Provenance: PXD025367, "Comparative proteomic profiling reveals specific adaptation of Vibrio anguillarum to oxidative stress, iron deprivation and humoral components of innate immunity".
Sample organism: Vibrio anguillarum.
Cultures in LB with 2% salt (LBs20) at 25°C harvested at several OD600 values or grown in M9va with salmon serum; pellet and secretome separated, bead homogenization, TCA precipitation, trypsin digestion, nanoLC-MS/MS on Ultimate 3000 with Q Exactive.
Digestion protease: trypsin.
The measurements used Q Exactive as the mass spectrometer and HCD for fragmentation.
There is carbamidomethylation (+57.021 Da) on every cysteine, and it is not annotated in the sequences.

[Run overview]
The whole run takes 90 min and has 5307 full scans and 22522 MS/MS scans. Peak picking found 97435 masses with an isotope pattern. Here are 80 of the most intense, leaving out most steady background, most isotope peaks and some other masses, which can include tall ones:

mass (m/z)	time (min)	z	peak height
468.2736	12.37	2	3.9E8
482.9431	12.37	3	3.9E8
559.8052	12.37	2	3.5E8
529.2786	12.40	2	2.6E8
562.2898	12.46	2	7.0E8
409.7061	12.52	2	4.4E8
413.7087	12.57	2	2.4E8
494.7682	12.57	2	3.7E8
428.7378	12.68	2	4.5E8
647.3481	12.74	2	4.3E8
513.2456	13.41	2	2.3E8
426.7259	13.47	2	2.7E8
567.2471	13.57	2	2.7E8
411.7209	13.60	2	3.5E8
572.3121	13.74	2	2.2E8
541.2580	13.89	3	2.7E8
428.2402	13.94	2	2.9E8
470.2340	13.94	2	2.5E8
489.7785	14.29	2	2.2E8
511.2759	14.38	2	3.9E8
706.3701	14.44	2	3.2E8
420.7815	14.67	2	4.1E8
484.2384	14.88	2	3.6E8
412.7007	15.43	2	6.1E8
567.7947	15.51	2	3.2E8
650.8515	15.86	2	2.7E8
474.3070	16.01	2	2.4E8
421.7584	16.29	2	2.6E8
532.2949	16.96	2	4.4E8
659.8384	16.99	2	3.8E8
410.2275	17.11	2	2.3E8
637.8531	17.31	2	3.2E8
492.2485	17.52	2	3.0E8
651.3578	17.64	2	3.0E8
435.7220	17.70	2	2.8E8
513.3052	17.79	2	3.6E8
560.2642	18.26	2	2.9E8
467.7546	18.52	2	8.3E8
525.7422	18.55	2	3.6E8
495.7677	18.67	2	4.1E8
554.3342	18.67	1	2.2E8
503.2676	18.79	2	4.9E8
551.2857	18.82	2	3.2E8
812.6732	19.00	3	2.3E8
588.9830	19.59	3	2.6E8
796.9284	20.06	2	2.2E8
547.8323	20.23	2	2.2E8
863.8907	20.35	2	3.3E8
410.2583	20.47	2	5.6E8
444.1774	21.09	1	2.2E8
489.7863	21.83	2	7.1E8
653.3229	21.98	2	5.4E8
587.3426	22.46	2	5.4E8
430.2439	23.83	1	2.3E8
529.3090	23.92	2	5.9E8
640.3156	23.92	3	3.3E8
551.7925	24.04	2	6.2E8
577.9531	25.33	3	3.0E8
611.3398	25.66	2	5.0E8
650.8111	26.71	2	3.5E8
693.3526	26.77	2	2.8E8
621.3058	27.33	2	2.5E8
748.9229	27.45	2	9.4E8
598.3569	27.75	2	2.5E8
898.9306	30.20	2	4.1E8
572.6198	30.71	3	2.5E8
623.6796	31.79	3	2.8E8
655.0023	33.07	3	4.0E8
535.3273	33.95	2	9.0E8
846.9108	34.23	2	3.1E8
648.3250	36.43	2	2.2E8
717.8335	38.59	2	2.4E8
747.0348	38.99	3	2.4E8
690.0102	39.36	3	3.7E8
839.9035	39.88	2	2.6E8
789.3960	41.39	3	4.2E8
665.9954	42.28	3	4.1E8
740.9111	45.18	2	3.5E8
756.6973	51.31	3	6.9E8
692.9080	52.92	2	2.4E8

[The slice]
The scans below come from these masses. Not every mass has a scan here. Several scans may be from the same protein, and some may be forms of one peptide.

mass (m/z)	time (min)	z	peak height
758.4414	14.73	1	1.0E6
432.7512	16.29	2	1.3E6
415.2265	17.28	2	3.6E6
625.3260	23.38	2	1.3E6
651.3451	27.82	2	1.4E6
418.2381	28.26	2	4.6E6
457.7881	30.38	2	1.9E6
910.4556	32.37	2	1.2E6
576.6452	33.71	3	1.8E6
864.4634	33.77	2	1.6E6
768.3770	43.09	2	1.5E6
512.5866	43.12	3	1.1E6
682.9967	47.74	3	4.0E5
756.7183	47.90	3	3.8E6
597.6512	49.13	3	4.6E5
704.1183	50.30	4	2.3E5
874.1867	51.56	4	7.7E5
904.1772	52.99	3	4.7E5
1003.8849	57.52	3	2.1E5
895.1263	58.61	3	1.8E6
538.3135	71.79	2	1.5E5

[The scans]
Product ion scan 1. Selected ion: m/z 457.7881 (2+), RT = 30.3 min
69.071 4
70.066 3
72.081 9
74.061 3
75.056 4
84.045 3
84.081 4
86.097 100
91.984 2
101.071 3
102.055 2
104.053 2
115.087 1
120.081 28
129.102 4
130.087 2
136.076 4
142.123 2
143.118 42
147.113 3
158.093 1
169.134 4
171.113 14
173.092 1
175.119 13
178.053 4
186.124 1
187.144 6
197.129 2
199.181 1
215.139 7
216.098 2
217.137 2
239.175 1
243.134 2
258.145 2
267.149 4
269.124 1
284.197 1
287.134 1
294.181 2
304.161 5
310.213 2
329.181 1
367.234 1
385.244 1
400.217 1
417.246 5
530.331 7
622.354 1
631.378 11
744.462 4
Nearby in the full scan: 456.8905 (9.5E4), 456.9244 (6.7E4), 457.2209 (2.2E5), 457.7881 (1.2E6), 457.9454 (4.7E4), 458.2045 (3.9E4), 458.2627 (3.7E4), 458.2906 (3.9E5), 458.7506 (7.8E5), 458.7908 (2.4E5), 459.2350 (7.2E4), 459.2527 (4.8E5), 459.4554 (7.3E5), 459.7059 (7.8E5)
Peak identities: [(175.119, "y1 +R"), (304.161, "y2 +E"), (417.246, "y3 +L"), (530.331, "y4 +L"), (631.378, "y5 +T"), (744.462, "y6 +I"), (171.113, "b2 +GI"), (284.197, "b3 +I"), (385.244, "b4 +T"), (158.093, "y1-NH3"), (287.134, "y2-NH3"), (400.217, "y3-NH3"), (367.234, "b4-H2O"), (143.118, "a2"), (187.144, "internal IT-CO"), (197.129, "internal IT-H2O"), (215.139, "internal IT"), (243.134, "internal LE"), (74.061, "imm. T"), (84.045, "imm. E-H2O"), (86.097, "imm. L/I"), (102.055, "imm. E")]
Sequences that fit:
1. GIITLLER | 99%

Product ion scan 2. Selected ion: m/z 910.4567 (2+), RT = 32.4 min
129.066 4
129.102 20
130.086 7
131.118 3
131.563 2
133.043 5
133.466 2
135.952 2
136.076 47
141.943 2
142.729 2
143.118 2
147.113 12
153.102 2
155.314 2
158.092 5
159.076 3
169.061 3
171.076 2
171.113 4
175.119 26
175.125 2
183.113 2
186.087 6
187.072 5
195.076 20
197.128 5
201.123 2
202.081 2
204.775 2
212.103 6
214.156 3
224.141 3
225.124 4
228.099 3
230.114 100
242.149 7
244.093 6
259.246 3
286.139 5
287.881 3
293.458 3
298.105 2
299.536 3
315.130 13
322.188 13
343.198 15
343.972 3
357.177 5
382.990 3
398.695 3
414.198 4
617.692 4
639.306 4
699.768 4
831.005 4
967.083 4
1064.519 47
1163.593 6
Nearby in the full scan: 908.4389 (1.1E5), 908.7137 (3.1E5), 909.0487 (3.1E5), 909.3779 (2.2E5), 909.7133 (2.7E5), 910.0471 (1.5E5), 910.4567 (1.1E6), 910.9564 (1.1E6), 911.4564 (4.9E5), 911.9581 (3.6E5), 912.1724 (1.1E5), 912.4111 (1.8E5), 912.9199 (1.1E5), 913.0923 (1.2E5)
Peak identities: [(175.119, "y1 +R"), (322.188, "y2 +F"), (1064.519, "y9"), (1163.593, "y10 +V"), (230.114, "b2 +TQ"), (343.198, "b3 +L"), (158.092, "y1-NH3"), (212.103, "b2-H2O"), (639.306, "b6-H2O"), (143.118, "internal AV-CO"), (159.076, "internal DA-CO"), (171.113, "internal AV"), (183.113, "internal TV-H2O"), (186.087, "internal GQ"), (187.072, "internal DA"), (197.128, "internal VP"), (201.123, "internal TV"), (214.156, "internal QL-CO"), (242.149, "internal QL"), (244.093, "internal QD"), (286.139, "internal DAV"), (315.130, "internal QDA"), (357.177, "internal LQD"), (414.198, "internal QDAV")]
Sequences that fit:
1. TQLQDAVPMTVGQEFR | 80%

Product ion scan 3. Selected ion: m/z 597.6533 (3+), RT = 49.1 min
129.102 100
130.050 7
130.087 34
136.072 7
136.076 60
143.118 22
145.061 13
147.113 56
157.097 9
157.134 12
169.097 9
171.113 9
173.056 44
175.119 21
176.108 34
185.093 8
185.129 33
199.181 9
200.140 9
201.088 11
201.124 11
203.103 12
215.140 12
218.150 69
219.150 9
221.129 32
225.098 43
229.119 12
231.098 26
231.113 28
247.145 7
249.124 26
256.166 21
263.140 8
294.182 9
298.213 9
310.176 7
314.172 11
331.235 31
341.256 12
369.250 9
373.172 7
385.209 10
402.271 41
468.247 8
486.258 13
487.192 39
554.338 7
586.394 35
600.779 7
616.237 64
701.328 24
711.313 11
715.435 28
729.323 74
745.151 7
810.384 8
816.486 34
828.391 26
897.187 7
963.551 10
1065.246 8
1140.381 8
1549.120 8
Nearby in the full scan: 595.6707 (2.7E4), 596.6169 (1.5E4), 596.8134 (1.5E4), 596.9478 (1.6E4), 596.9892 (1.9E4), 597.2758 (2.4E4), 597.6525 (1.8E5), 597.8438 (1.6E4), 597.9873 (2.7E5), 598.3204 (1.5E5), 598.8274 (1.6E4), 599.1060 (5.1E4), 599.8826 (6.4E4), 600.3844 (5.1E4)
Peak identities: [(147.113, "y1 +K"), (218.150, "y2 +A"), (331.235, "y3 +I"), (402.271, "y4 +A"), (586.394, "y6 +AL"), (715.435, "y7 +E"), (816.486, "y8 +T"), (963.551, "y9 +F"), (225.098, "b2 +HS"), (487.192, "b4 +FD"), (616.237, "b5 +E"), (729.323, "b6 +L"), (828.391, "b7 +V"), (129.102, "y1-H2O"), (130.087, "y1-NH3"), (200.140, "y2-H2O"), (201.124, "y2-NH3"), (711.313, "b6-H2O"), (810.384, "b7-H2O"), (701.328, "a6"), (157.134, "internal AL-CO"), (185.129, "internal AL"), (201.088, "internal EA"), (203.103, "internal TE-CO"), (219.150, "internal VF-CO"), (221.129, "internal FT-CO"), (231.098, "internal TE"), (231.113, "internal FT-H2O"), (247.145, "internal VF"), (249.124, "internal FT"), (256.166, "internal ALA"), (298.213, "internal LAI"), (314.172, "internal EAL"), (369.250, "internal ALAI"), (385.209, "internal EALA")]
Sequences that fit:
1. HSFDELVFTEALAIAK | 99%

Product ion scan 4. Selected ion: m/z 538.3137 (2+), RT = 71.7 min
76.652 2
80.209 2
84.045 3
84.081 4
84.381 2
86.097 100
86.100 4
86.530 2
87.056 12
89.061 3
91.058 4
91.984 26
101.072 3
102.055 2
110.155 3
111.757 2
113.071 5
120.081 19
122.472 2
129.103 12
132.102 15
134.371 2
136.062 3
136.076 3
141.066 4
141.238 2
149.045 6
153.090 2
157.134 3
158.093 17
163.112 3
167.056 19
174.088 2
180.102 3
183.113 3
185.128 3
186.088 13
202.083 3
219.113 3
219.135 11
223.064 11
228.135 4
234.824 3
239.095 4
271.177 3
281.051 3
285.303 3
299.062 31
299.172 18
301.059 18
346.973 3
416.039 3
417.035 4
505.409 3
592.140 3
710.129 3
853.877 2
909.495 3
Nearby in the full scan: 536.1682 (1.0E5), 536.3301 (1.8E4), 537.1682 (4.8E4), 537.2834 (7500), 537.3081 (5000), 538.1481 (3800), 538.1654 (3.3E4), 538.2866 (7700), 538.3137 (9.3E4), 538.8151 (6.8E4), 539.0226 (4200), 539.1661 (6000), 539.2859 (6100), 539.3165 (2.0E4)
Peak identities: [(132.102, "y1 +L"), (219.135, "y2 +S"), (186.088, "b2 +NA"), (299.172, "b3 +L"), (87.056, "a1"), (158.093, "a2"), (271.177, "a3"), (157.134, "internal AL-CO"), (174.088, "internal NS-CO"), (185.128, "internal AL"), (202.083, "internal NS"), (219.113, "internal AF"), (228.135, "internal LN"), (86.097, "imm. L/I"), (120.081, "imm. F")]
Sequences that fit:
1. NALIAFLNSL | 90%

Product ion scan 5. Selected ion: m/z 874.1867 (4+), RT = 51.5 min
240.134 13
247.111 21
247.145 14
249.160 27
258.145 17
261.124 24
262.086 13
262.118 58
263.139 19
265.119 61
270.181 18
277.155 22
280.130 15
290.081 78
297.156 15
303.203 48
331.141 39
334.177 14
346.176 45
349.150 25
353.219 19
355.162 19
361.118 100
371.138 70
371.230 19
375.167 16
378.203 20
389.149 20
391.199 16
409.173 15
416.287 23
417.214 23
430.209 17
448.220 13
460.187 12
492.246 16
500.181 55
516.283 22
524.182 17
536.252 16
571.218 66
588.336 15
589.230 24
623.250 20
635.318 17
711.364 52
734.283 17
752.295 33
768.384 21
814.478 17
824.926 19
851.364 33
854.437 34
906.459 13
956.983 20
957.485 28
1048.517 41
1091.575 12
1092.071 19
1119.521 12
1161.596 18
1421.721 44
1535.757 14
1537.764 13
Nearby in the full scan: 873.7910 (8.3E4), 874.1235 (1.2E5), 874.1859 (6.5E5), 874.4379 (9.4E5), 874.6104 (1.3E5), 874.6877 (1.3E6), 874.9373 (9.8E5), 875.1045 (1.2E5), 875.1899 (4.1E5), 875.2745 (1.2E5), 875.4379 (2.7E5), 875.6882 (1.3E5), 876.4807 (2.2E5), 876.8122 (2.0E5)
Peak identities: [(303.203, "y3 +VGK"), (416.287, "y4 +I"), (588.336, "y6 +GD"), (854.437, "y8 +HE"), (1048.517, "y10 +GH"), (1161.596, "y11 +I"), (1421.721, "y13 +PY"), (711.364, "y13^2+"), (1535.757, "y14 +N"), (768.384, "y14^2+"), (824.926, "y15^2+ +L"), (906.459, "y16^2+ +Y"), (956.983, "y17^2+ +T"), (1091.575, "y20^2+ +GIV"), (389.149, "b3 +EVC"), (589.230, "b5 +EA"), (752.295, "b6 +Y"), (851.364, "b7 +V"), (371.138, "b3-H2O"), (500.181, "b4-H2O"), (571.218, "b5-H2O"), (734.283, "b6-H2O"), (240.134, "internal SIG-H2O"), (247.145, "internal VF"), (249.160, "internal YL-CO"), (258.145, "internal SIG"), (261.124, "internal PY"), (262.086, "internal CE-CO"), (262.118, "internal FN"), (263.139, "internal YV"), (265.119, "internal TY"), (270.181, "internal GIV"), (277.155, "internal YL"), (290.081, "internal CE"), (331.141, "internal FNS-H2O"), (334.177, "internal AYV"), (349.150, "internal FNS"), (361.118, "internal CEA"), (371.230, "internal SIGI"), (375.167, "internal NPY"), (378.203, "internal TYL"), (391.199, "internal YLN"), (448.220, "internal VFNS"), (460.187, "internal VCEA"), (492.246, "internal TYLN"), (524.182, "internal CEAY"), (957.485, "y17^2+ isotope"), (1092.071, "y20^2+ isotope")]
Sequences that fit:
1. EVCEAYVFNSIGIVTYLNPYIGHHEGDIVGK | 99%

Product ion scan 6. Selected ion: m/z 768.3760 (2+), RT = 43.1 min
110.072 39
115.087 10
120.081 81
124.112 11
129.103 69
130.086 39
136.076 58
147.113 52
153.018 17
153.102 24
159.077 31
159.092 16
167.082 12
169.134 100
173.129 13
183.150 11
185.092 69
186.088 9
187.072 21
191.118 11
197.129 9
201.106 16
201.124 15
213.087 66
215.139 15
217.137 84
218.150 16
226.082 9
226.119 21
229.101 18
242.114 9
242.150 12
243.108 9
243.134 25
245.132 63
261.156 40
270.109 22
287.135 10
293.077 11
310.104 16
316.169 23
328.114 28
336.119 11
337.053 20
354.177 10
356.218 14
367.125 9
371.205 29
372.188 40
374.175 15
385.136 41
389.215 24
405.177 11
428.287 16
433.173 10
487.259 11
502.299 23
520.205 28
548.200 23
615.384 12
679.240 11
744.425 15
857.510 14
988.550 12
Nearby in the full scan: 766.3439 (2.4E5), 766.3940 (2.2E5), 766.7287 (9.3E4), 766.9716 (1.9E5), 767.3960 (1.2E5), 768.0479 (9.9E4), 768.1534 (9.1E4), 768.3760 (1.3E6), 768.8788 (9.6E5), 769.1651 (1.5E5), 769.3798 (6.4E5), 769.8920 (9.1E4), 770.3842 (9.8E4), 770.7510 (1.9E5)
Peak identities: [(147.113, "y1 +K"), (261.156, "y2 +N"), (389.215, "y3 +Q"), (502.299, "y4 +I"), (615.384, "y5 +L"), (744.425, "y6 +E"), (857.510, "y7 +I"), (988.550, "y8 +M"), (213.087, "b2 +DP"), (328.114, "b3 +D"), (385.136, "b4 +G"), (548.200, "b5 +Y"), (679.240, "b6 +M"), (129.103, "y1-H2O"), (130.086, "y1-NH3"), (371.205, "y3-H2O"), (372.188, "y3-NH3"), (310.104, "b3-H2O"), (367.125, "b4-H2O"), (185.092, "a2"), (520.205, "a5"), (270.109, "internal PDG"), (336.119, "internal DGY"), (356.218, "internal IEL"), (374.175, "internal MIE"), (433.173, "internal PDGY"), (487.259, "internal MIEL"), (136.076, "imm. Y")]
Sequences that fit:
1. DPDGYMIELIQNK | 99%

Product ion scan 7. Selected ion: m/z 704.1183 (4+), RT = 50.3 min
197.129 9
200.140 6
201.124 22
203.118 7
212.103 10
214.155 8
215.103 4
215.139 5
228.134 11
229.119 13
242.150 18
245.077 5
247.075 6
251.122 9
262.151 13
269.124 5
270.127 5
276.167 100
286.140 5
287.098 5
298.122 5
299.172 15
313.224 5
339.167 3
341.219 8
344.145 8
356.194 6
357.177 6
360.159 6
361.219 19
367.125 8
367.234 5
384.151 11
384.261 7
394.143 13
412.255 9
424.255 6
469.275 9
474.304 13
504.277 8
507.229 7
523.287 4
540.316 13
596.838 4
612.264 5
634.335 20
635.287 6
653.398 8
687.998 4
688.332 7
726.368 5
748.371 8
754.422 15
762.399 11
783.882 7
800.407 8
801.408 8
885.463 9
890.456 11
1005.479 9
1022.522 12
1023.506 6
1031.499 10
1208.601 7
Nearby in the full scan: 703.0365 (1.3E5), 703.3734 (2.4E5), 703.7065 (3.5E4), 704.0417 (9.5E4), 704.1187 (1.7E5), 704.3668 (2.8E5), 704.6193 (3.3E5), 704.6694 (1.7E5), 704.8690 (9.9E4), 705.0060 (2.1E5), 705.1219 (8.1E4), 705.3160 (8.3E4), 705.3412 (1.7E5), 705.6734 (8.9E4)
Peak identities: [(276.167, "y2 +TR"), (504.277, "y4 +LD"), (754.422, "y6 +HI"), (885.463, "y7 +M"), (1022.522, "y8 +H"), (1208.601, "y9 +W"), (1031.499, "y17^2+"), (687.998, "y17^3+"), (801.408, "y20^3+ +QLV"), (242.150, "b3 +ALG"), (299.172, "b4 +G"), (412.255, "b5 +I"), (540.316, "b6 +Q"), (653.398, "b7 +L"), (523.287, "b6-NH3"), (214.155, "a3"), (384.261, "a5"), (197.129, "internal VP"), (201.124, "internal DI-CO"), (212.103, "internal PN"), (228.134, "internal LGG"), (229.119, "internal DI"), (245.077, "internal DE"), (269.124, "internal PNG"), (286.140, "internal GDI"), (287.098, "internal NGD"), (341.219, "internal QLV"), (344.145, "internal DID"), (356.194, "internal GGIQ"), (384.151, "internal PNGD"), (424.255, "internal LVPN"), (612.264, "internal PNGDID"), (688.332, "y17^3+ isotope")]
Sequences that fit:
1. ALGGIQLVPNGDIDEIWHMHILDTR | 99%

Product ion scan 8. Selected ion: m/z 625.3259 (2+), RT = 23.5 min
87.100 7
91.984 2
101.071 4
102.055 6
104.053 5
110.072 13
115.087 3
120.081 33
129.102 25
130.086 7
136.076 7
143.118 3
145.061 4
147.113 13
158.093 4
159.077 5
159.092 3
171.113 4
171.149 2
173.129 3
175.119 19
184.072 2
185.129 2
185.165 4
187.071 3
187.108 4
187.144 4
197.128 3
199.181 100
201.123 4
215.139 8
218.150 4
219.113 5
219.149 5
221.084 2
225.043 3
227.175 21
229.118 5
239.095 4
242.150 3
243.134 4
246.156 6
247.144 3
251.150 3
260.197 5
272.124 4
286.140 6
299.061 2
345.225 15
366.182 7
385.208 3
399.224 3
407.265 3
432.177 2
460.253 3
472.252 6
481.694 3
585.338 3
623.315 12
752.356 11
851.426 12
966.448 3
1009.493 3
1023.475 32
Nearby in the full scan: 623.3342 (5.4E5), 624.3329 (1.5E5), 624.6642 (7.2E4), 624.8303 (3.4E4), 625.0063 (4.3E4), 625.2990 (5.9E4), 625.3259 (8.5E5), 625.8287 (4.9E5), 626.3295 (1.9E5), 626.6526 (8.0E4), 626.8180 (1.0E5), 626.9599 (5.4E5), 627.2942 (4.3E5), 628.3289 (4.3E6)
Peak identities: [(175.119, "y1 +R"), (246.156, "y2 +A"), (345.225, "y3 +V"), (460.253, "y4 +D"), (623.315, "y5 +Y"), (752.356, "y6 +E"), (851.426, "y7 +V"), (966.448, "y8 +D"), (1023.475, "y9 +G"), (227.175, "b2 +LI"), (399.224, "b4 +GD"), (158.093, "y1-NH3"), (199.181, "a2"), (143.118, "internal IG-CO"), (171.113, "internal IG"), (201.123, "internal VE-CO"), (229.118, "internal VE"), (272.124, "internal GDV"), (286.140, "internal IGD"), (385.208, "internal IGDV"), (102.055, "imm. E"), (136.076, "imm. Y")]
Sequences that fit:
1. LIGDVEYDVAR | 99%

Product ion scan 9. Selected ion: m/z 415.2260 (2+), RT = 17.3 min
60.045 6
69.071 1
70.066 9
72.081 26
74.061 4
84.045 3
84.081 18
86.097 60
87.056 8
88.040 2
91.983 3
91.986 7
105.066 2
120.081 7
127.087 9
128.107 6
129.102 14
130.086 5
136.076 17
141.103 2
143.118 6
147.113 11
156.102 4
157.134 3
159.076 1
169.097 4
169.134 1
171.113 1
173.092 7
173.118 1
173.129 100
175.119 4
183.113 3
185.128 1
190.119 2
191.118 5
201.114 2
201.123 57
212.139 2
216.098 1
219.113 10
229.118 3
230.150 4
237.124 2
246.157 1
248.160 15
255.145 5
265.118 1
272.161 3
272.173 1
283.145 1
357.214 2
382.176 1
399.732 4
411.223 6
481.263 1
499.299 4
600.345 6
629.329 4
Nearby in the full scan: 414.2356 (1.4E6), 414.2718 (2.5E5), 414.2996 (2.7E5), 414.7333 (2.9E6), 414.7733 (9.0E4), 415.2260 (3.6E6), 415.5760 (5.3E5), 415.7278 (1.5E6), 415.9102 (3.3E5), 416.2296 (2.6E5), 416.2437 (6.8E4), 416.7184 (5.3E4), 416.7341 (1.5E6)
Peak identities: [(147.113, "y1 +K"), (248.160, "y2 +T"), (411.223, "y3 +Y"), (629.329, "y5 +AF"), (201.123, "b2 +SI"), (272.161, "b3 +A"), (129.102, "y1-H2O"), (130.086, "y1-NH3"), (230.150, "y2-H2O"), (183.113, "b2-H2O"), (60.045, "a1"), (173.129, "a2"), (157.134, "internal IA-CO"), (185.128, "internal IA"), (191.118, "internal AF-CO"), (219.113, "internal AF"), (237.124, "internal YT-CO"), (265.118, "internal YT"), (382.176, "internal AFY"), (74.061, "imm. T"), (84.081, "imm. K-NH3"), (86.097, "imm. L/I"), (120.081, "imm. F"), (136.076, "imm. Y")]
Sequences that fit:
1. SIAFYTK | 98%

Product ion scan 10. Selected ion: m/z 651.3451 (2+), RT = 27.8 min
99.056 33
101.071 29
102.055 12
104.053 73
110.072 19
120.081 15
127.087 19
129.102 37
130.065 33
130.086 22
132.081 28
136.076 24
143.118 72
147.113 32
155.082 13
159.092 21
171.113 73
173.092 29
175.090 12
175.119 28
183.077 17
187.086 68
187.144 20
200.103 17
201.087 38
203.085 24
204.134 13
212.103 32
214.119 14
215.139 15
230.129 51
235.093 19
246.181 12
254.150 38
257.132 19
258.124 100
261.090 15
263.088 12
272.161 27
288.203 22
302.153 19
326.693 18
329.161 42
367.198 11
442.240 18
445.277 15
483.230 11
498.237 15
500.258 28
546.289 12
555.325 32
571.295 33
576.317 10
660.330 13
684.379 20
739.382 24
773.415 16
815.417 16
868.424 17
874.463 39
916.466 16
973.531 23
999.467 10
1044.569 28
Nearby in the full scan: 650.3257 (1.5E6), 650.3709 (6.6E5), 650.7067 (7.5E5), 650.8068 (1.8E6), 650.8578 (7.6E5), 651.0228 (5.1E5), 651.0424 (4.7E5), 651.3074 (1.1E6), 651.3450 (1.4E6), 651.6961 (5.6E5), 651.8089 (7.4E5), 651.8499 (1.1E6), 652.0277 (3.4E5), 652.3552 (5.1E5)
Peak identities: [(175.119, "y1 +R"), (288.203, "y2 +I"), (546.289, "y4 +EE"), (660.330, "y5 +N"), (773.415, "y6 +I"), (874.463, "y7 +T"), (973.531, "y8 +V"), (1044.569, "y9 +A"), (258.124, "b2 +AW"), (329.161, "b3 +A"), (739.382, "b7-NH3"), (868.424, "b8-NH3"), (230.129, "a2"), (254.150, "internal AVT-H2O"), (272.161, "internal AVT"), (102.055, "imm. E"), (159.092, "imm. W")]
Sequences that fit:
1. AWAVTINEEIR | 99%
Looks chimeric with: VAMMEYMAQVK, charge 2, m/z 650.81; its peaks: y1 147.113, b2 171.113, y2 246.181, b3 302.153, y4 445.277, y5 576.317, y8 999.467

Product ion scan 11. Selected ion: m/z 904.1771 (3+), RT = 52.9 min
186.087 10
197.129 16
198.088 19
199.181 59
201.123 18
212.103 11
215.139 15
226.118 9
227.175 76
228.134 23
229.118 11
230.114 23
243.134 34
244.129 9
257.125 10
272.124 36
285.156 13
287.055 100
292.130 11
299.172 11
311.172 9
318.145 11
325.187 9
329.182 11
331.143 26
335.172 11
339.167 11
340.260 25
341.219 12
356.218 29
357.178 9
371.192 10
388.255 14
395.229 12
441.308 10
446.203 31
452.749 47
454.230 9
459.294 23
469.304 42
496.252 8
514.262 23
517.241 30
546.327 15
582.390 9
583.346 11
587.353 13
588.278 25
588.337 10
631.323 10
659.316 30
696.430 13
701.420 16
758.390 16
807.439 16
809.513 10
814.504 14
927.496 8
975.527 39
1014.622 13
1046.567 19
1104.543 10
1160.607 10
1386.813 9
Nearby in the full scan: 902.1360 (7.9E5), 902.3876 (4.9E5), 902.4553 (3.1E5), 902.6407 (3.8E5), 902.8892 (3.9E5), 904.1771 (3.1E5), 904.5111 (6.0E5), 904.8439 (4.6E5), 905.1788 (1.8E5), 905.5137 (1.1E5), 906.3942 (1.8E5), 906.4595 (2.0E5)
Peak identities: [(388.255, "y4"), (459.294, "y5 +A"), (587.353, "y6 +Q"), (807.439, "y8 +GY"), (452.749, "y9^2+ +P"), (975.527, "y10 +A"), (1046.567, "y11 +A"), (1160.607, "y12 +N"), (227.175, "b2 +LL"), (340.260, "b3 +L"), (469.304, "b4 +E"), (582.390, "b5 +I"), (696.430, "b6 +N"), (809.513, "b7 +L"), (199.181, "a2"), (441.308, "a4"), (212.103, "internal GAT-H2O"), (226.118, "internal APG"), (230.114, "internal GAT"), (244.129, "internal ATA"), (257.125, "internal NAA"), (285.156, "internal NLG"), (299.172, "internal LNA"), (318.145, "internal PGY"), (329.182, "internal IGTG"), (339.167, "internal EIN-H2O"), (341.219, "internal INL"), (356.218, "internal LLE"), (357.178, "internal EIN"), (446.203, "internal PGYQ"), (517.241, "internal PGYQA"), (588.278, "internal PGYQAA")]
Sequences that fit:
1. LLLEINLGATAIGTGLNAAPGYQAAAVK | 99%

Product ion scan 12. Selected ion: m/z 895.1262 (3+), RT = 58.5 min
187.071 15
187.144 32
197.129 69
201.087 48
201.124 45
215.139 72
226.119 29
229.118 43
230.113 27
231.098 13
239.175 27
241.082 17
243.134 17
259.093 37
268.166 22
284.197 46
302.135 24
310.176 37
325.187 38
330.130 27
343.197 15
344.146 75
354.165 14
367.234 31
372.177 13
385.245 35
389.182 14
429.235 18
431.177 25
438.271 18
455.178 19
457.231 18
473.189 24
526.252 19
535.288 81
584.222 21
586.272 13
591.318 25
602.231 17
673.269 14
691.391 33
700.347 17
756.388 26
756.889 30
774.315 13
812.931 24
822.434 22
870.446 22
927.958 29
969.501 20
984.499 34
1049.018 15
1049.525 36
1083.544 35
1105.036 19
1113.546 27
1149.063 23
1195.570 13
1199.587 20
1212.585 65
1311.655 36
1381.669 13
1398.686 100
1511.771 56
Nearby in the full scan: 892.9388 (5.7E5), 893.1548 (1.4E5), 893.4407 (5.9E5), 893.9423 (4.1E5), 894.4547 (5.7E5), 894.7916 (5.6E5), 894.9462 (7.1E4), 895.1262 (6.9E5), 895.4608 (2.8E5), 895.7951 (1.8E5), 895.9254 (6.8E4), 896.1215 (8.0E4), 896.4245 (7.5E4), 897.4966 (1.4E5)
Peak identities: [(310.176, "y2 +YK"), (535.288, "y4 +PQ"), (691.391, "y5 +R"), (822.434, "y6 +M"), (969.501, "y7 +F"), (1083.544, "y8 +N"), (1212.585, "y9 +E"), (1311.655, "y10 +V"), (1398.686, "y11 +S"), (1511.771, "y12 +L"), (756.388, "y12^2+"), (812.931, "y13^2+ +I"), (870.446, "y14^2+ +D"), (927.958, "y15^2+ +D"), (984.499, "y16^2+ +L"), (1049.018, "y17^2+ +E"), (1113.546, "y18^2+ +E"), (1149.063, "y19^2+ +A"), (1199.587, "y20^2+ +T"), (284.197, "b3 +GLL"), (385.245, "b4 +T"), (1381.669, "y11-NH3"), (1105.036, "y18-NH3^2+"), (367.234, "b4-H2O"), (438.271, "b5-H2O"), (187.144, "internal LT-CO"), (197.129, "internal LT-H2O"), (201.087, "internal AE"), (201.124, "internal LS"), (215.139, "internal LT"), (226.119, "internal PQ"), (229.118, "internal LD"), (231.098, "internal EE-CO"), (241.082, "internal EE-H2O"), (243.134, "internal EL"), (259.093, "internal EE"), (302.135, "internal TAE"), (330.130, "internal AEE"), (344.146, "internal LDD"), (354.165, "internal EEL-H2O"), (372.177, "internal EEL"), (389.182, "internal PQY"), (429.235, "internal DILS"), (431.177, "internal TAEE"), (457.231, "internal LDDI"), (473.189, "internal ELDD"), (756.889, "y12^2+ isotope"), (1049.525, "y17^2+ isotope")]
Sequences that fit:
1. GLLTAEELDDILSVENFMRPQYK picked at isotope +2 | 99%

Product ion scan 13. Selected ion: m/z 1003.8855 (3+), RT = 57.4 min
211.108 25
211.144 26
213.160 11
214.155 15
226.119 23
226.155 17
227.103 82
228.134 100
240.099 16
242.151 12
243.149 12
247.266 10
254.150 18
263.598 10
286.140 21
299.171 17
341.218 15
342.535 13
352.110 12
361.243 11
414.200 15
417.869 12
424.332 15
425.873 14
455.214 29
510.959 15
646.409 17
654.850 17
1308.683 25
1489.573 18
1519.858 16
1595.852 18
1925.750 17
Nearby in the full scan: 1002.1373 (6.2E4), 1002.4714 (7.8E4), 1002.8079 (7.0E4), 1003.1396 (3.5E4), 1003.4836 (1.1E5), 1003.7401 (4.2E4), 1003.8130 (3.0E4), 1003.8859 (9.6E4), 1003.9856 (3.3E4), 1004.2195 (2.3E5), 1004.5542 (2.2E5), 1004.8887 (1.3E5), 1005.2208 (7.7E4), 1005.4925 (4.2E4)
Peak identities: [(1308.683, "y12"), (654.850, "y12^2+"), (228.134, "b2 +LN"), (299.171, "b3 +A"), (414.200, "b4 +D"), (211.108, "b2-NH3"), (226.119, "internal PAG"), (242.151, "internal AGI"), (286.140, "internal IDG"), (341.218, "internal LVQ"), (455.214, "internal DPEI")]
Sequences that fit:
1. LNADPEIDGILVQLPLPAGIDTTHVLER | 60%

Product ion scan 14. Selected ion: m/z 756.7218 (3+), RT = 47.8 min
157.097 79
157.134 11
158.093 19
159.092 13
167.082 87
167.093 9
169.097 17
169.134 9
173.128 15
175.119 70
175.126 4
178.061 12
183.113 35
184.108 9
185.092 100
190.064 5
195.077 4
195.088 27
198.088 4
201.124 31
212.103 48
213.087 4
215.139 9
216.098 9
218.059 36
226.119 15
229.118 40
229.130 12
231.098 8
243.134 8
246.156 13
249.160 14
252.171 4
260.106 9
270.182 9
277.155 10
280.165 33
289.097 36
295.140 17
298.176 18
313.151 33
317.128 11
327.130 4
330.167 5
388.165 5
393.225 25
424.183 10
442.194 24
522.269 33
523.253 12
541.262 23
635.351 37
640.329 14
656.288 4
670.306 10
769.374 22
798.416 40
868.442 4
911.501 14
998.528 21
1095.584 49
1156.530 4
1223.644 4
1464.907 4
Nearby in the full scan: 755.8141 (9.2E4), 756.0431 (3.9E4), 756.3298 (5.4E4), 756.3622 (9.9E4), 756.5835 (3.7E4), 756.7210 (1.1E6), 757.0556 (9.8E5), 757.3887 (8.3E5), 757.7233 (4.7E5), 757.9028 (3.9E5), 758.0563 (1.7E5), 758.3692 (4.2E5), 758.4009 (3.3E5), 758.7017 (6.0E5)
Peak identities: none
Sequences that fit: unassigned

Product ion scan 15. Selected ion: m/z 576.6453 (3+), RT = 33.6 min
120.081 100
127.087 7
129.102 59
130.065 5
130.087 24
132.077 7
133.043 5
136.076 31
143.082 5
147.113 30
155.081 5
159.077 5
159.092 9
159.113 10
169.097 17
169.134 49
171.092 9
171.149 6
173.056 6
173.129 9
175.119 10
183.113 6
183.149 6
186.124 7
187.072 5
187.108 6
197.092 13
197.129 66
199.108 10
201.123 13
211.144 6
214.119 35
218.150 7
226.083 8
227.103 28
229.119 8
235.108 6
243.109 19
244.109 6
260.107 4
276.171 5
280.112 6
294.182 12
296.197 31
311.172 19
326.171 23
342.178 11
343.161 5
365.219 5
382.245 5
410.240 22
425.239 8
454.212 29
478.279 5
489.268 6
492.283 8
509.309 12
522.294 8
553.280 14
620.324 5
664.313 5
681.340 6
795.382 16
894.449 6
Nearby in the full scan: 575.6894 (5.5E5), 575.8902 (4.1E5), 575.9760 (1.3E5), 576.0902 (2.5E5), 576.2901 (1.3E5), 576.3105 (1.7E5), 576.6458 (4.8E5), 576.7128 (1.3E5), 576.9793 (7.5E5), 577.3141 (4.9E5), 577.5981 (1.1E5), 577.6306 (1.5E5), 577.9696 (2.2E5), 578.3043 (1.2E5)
Peak identities: [(147.113, "y1 +K"), (294.182, "y2 +F"), (454.212, "y3 +C"), (553.280, "y4 +V"), (681.340, "y5 +Q"), (795.382, "y6 +N"), (894.449, "y7 +V"), (214.119, "b2 +VN"), (311.172, "b3 +P"), (410.240, "b4 +V"), (509.309, "b5 +V"), (129.102, "y1-H2O"), (130.087, "y1-NH3"), (276.171, "y2-H2O"), (664.313, "y5-NH3"), (197.092, "b2-NH3"), (492.283, "b5-NH3"), (186.124, "a2"), (382.245, "a4"), (296.197, "internal PVV"), (326.171, "internal VPE"), (342.178, "internal VNQ"), (425.239, "internal VVPE"), (522.294, "internal PVVPE"), (120.081, "imm. F"), (133.043, "imm. C(cam)")]
Sequences that fit:
1. VNPVVPEVVNQVCFK | 99%

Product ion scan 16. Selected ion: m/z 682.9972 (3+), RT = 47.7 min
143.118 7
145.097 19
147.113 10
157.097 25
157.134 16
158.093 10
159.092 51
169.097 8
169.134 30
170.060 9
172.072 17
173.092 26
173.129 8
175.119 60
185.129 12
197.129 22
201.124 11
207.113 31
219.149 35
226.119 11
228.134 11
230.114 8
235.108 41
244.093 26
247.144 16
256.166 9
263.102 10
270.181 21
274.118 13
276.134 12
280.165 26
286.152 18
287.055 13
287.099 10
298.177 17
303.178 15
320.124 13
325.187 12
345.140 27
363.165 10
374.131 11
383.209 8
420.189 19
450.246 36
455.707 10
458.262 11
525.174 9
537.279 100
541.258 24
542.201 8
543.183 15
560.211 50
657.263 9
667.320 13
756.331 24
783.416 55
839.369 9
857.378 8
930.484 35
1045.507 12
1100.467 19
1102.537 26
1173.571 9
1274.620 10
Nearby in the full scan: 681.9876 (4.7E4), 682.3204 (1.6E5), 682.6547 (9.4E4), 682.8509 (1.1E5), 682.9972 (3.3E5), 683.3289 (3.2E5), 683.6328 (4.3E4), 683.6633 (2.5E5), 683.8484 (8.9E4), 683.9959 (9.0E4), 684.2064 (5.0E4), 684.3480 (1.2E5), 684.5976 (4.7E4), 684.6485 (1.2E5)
Peak identities: none
Sequences that fit: no reliable match

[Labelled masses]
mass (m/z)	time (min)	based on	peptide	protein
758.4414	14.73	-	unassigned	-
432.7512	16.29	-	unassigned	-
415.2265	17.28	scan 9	SIAFYTK	gloA
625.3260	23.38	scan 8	LIGDVEYDVAR	folD
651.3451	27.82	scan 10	AWAVTINEEIR	aspA
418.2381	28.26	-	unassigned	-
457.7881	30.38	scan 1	GIITLLER	folD
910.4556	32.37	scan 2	TQLQDAVPMTVGQEFR (uncertain)	aspA, if the peptide is right
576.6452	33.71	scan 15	VNPVVPEVVNQVCFK	aspA
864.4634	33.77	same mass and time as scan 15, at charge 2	VNPVVPEVVNQVCFK	aspA
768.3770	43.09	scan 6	DPDGYMIELIQNK	gloA
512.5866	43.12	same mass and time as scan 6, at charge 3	DPDGYMIELIQNK	gloA
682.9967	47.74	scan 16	unassigned	-
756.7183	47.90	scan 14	unassigned	-
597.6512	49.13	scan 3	HSFDELVFTEALAIAK	Glycine-rich domain-containing protein-like (A0AAW4AJB8)
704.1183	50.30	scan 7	ALGGIQLVPNGDIDEIWHMHILDTR	Glycine-rich domain-containing protein-like (A0AAW4AJB8)
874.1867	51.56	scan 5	EVCEAYVFNSIGIVTYLNPYIGHHEGDIVGK	aspA
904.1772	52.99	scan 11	LLLEINLGATAIGTGLNAAPGYQAAAVK	aspA
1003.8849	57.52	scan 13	LNADPEIDGILVQLPLPAGIDTTHVLER (uncertain)	folD, if the peptide is right
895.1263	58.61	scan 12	GLLTAEELDDILSVENFMRPQYK picked at isotope +2	aspA
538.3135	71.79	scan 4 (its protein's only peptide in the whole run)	NALIAFLNSL	C-type cytochrome (A0AAW4B7U4) (rests on one peptide)

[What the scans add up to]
- Scans 1 and 8: 2 peptides of Bifunctional protein FolD (folD, A0A289GBA5). These scans cover residues 170-177 and 265-275 of its 311 residues. Scan 13 may belong here too.
- Scans 3 and 7: 2 peptides of Glycine-rich domain-containing protein-like (EAY07_09385, A0AAW4AJB8). These scans cover residues 3-18 and 58-82 of its 166 residues.
- Scans 5, 10, 11, 12 and 15: 5 peptides of Aspartate ammonia-lyase (aspA, A0AAW4ATN2). These scans cover residues 217-227, 235-262, 339-353, 410-440 and 457-479 of its 484 residues. Scan 2 may belong here too.
- Scans 6 and 9: 2 peptides of lactoylglutathione lyase (gloA, A0A289GAW2). These scans cover residues 19-25 and 118-130 of its 138 residues.